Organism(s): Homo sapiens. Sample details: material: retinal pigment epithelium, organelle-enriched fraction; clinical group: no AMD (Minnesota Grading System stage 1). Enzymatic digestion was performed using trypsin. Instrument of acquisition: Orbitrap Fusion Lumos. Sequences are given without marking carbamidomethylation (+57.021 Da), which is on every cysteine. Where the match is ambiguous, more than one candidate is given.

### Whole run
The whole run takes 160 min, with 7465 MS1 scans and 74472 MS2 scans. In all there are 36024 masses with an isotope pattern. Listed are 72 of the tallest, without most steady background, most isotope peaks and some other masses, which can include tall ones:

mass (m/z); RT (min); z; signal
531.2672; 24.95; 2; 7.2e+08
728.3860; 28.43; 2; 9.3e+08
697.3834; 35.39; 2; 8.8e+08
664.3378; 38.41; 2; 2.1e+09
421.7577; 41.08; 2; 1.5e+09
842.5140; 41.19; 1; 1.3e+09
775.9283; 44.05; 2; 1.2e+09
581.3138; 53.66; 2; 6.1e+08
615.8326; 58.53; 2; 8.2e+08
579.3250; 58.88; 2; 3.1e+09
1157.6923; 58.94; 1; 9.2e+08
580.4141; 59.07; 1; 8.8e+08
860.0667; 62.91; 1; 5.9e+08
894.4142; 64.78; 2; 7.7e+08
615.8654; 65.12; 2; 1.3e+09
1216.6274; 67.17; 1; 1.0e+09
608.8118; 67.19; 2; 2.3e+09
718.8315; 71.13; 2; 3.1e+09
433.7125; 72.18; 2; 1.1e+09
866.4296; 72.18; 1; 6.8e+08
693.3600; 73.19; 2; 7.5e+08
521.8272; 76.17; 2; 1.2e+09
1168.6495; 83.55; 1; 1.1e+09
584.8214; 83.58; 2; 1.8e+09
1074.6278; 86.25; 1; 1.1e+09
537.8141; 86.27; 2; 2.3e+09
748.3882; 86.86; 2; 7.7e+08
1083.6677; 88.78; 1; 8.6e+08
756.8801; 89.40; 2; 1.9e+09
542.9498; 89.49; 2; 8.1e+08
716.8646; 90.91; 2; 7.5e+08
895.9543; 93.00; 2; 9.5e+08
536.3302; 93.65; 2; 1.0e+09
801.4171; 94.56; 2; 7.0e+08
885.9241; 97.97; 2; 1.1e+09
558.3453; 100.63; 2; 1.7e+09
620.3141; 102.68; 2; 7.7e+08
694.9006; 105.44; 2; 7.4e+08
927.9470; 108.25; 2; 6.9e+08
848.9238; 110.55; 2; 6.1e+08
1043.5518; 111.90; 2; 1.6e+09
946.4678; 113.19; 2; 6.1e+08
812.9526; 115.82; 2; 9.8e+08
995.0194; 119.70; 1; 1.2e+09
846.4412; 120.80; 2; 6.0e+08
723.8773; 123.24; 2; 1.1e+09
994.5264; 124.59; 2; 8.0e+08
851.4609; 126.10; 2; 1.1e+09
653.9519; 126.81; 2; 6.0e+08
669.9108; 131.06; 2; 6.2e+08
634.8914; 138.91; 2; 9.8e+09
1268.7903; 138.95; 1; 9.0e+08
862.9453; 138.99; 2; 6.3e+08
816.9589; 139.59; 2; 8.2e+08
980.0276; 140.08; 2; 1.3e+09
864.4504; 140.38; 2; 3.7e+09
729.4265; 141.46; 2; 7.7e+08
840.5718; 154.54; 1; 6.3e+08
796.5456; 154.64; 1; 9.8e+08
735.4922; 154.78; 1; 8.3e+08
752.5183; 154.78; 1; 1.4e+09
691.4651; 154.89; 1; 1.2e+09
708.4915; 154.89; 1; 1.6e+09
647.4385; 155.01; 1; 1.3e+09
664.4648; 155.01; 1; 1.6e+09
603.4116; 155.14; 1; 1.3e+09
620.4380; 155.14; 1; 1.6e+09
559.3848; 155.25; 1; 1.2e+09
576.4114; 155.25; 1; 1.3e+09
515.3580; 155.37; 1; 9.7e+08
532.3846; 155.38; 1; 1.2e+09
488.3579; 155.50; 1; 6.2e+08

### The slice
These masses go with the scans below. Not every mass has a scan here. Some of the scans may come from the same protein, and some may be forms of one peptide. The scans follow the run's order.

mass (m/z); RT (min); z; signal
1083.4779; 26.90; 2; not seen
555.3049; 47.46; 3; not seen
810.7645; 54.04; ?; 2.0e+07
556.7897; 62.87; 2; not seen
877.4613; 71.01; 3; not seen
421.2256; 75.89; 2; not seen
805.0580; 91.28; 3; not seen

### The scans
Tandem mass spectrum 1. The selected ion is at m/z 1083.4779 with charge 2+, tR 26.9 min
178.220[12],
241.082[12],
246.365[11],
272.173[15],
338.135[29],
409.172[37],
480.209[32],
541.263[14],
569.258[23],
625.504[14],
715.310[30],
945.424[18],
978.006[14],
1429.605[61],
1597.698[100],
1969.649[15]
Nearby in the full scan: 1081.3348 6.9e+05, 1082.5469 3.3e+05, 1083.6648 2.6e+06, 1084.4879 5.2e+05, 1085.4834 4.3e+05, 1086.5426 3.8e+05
Labelled peaks: 945.42 y8 | 1429.61 y14 | 715.31 y14²⁺ | 1597.70 y16 | 569.26 b6 | 338.14 b3-H2O | 409.17 b4-H2O | 480.21 b5-H2O | 541.26 a6
Putative peptide: EPEAAAPAPGTGGDSVCGETHR
Chance of being right: 60%
Other contenders: none of these (prob. 40%)

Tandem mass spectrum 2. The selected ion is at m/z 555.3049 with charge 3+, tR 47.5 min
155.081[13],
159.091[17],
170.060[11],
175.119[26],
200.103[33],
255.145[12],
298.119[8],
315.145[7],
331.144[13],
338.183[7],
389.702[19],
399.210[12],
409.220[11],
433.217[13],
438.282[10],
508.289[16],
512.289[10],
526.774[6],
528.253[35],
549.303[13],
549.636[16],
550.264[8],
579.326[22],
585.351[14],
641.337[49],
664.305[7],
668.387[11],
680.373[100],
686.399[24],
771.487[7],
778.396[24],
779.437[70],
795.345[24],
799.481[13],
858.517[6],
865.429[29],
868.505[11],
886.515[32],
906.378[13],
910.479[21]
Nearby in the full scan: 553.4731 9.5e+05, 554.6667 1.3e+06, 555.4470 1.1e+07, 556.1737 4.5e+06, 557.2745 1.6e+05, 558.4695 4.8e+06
Labelled peaks: 175.12 y1 | 399.21 y3 | 528.25 y4 | 641.34 y5 | 778.40 y6 | 389.70 y6²⁺ | 865.43 y7 | 433.22 y7²⁺ | 438.28 b4 | 585.35 b5 | 686.40 b6 | 799.48 b7 | 886.52 b8 | 512.29 b9²⁺ | 668.39 b6-H2O | 868.51 b8-H2O | 771.49 a7 | 858.52 a8 | 549.30 precursor-H2O³⁺ | 549.64 precursor-NH3³⁺ | 338.18 internal LSH
Putative peptide: RLPAFTLSHLESHR
Chance of being right: 99%

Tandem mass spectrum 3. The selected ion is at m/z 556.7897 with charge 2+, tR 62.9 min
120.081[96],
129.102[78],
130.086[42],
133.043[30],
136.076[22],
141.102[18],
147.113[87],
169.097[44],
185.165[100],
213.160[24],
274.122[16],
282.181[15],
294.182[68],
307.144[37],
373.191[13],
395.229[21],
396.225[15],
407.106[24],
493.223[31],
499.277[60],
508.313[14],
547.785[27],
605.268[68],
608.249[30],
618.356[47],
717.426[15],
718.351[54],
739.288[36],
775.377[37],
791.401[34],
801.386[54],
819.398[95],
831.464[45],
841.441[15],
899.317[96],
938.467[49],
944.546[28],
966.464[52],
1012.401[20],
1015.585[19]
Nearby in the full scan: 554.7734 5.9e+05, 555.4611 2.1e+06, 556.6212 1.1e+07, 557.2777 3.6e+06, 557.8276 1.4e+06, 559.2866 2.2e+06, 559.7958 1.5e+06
Labelled peaks: 147.11 y1 | 294.18 y2 | 395.23 y3 | 508.31 y4 | 841.44 y7 | 499.28 y8²⁺ | 605.27 b5 | 718.35 b6 | 819.40 b7 | 966.46 b8 | 129.10 y1-H2O | 130.09 y1-NH3 | 801.39 b7-H2O | 791.40 a7 | 938.47 a8 | 547.79 precursor-H2O²⁺ | 120.08 imm F
Putative peptide: DRGFELTFK
Chance of being right: 99%
Probable co-eluting peptide: VLCMDWCK (2+, m/z 556.24): 213.16 b2 | 307.14 y2 | 373.19 b3 | 493.22 y3 | 608.25 y4 | 739.29 y5 | 899.32 y6 | 1012.40 y7

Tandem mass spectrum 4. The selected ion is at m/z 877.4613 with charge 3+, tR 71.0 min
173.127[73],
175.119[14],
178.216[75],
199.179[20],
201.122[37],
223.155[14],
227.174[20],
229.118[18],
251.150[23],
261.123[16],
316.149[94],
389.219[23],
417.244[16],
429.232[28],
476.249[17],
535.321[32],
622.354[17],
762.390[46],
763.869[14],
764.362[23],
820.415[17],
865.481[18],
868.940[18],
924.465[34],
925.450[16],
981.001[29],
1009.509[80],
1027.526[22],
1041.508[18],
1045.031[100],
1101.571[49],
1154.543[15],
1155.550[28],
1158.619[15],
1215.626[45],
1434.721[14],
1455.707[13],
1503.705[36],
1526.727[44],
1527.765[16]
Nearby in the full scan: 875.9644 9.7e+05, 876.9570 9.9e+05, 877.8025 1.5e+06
Labelled peaks: 535.32 y4 | 622.35 y5 | 1434.72 y13 | 924.47 y17²⁺ | 981.00 y18²⁺ | 1009.51 y19²⁺ | 1045.03 y20²⁺ | 1101.57 y21²⁺ | 1215.63 y23²⁺ | 201.12 b2 | 316.15 b3 | 429.23 b4 | 173.13 a2 | 199.18 internal LL-CO | 227.17 internal LL | 229.12 internal DL | 261.12 internal PY | 389.22 internal PYK | 476.25 internal SPYK
Putative peptide: TVDLLAGLGAERPETANTAQSPYKK
Chance of being right: 90%

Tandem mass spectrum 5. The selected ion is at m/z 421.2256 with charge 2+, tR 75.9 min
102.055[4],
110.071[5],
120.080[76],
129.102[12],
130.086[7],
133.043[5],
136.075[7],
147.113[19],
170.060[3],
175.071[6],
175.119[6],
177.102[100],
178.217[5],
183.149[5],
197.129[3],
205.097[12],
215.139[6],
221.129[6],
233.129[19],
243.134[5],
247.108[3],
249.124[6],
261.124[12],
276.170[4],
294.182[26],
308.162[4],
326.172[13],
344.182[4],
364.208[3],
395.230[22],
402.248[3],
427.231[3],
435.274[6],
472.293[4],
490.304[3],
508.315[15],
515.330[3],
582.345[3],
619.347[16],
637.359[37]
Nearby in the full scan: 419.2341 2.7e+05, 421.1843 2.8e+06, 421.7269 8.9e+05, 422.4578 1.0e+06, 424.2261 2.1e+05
Against scan 3, this peptide measures about 271.13 Da lighter. The peaks in common include that scan's y1, y2, y3 and y4.
Labelled peaks: 147.11 y1 | 294.18 y2 | 395.23 y3 | 508.32 y4 | 637.36 y5 | 205.10 b2 | 129.10 y1-H2O | 130.09 y1-NH3 | 276.17 y2-H2O | 490.30 y4-H2O | 619.35 y5-H2O | 177.10 a2 | 197.13 internal LT-H2O | 215.14 internal LT | 221.13 internal TF-CO | 243.13 internal EL | 249.12 internal TF | 326.17 internal ELT-H2O | 344.18 internal ELT | 102.06 imm E | 120.08 imm F
Putative peptide: GFELTFK
Chance of being right: 99%

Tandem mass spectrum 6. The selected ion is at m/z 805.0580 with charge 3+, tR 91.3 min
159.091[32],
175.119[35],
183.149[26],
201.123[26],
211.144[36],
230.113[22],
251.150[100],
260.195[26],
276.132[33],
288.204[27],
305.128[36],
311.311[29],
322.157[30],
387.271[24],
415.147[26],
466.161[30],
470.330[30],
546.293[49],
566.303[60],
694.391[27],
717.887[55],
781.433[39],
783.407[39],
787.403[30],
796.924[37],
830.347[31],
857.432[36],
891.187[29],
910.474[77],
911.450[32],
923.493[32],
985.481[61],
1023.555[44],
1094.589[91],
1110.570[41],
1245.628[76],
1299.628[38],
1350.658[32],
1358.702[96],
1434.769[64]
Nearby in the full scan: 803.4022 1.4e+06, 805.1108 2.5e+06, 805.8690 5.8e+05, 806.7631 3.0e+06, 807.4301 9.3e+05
Labelled peaks: 175.12 y1 | 288.20 y2 | 387.27 y3 | 781.43 y7 | 910.47 y8 | 1023.56 y9 | 1094.59 y10 | 1434.77 y14 | 717.89 y14²⁺ | 783.41 y15²⁺ | 415.15 b4-NH3 | 830.35 b8-H2O | 230.11 a2
Putative peptide: QESSSSLEMPSGVALEEGAHVLR
Chance of being right: 90%

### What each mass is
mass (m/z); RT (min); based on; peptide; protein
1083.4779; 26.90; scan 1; EPEAAAPAPGTGGDSVCGETHR (uncertain); GOLGA2, if the peptide is right
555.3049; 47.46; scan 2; RLPAFTLSHLESHR; NCLN
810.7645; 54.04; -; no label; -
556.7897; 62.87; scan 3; DRGFELTFK; DDOST
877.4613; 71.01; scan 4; TVDLLAGLGAERPETANTAQSPYKK; TRAPPC10
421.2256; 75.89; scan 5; GFELTFK; DDOST
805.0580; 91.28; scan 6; QESSSSLEMPSGVALEEGAHVLR; TRAPPC10

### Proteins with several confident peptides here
- Scans 3 and 5: 2 peptides of Dolichyl-diphosphooligosaccharide--protein glycosyltransferase 48 kDa subunit (DDOST, P39656). These scans cover residues 69-77 of its 456 residues.
- Scans 4 and 6: 2 peptides of Trafficking protein particle complex subunit 10 (TRAPPC10, P48553). These scans cover residues 419-443 and 706-728 of its 1259 residues.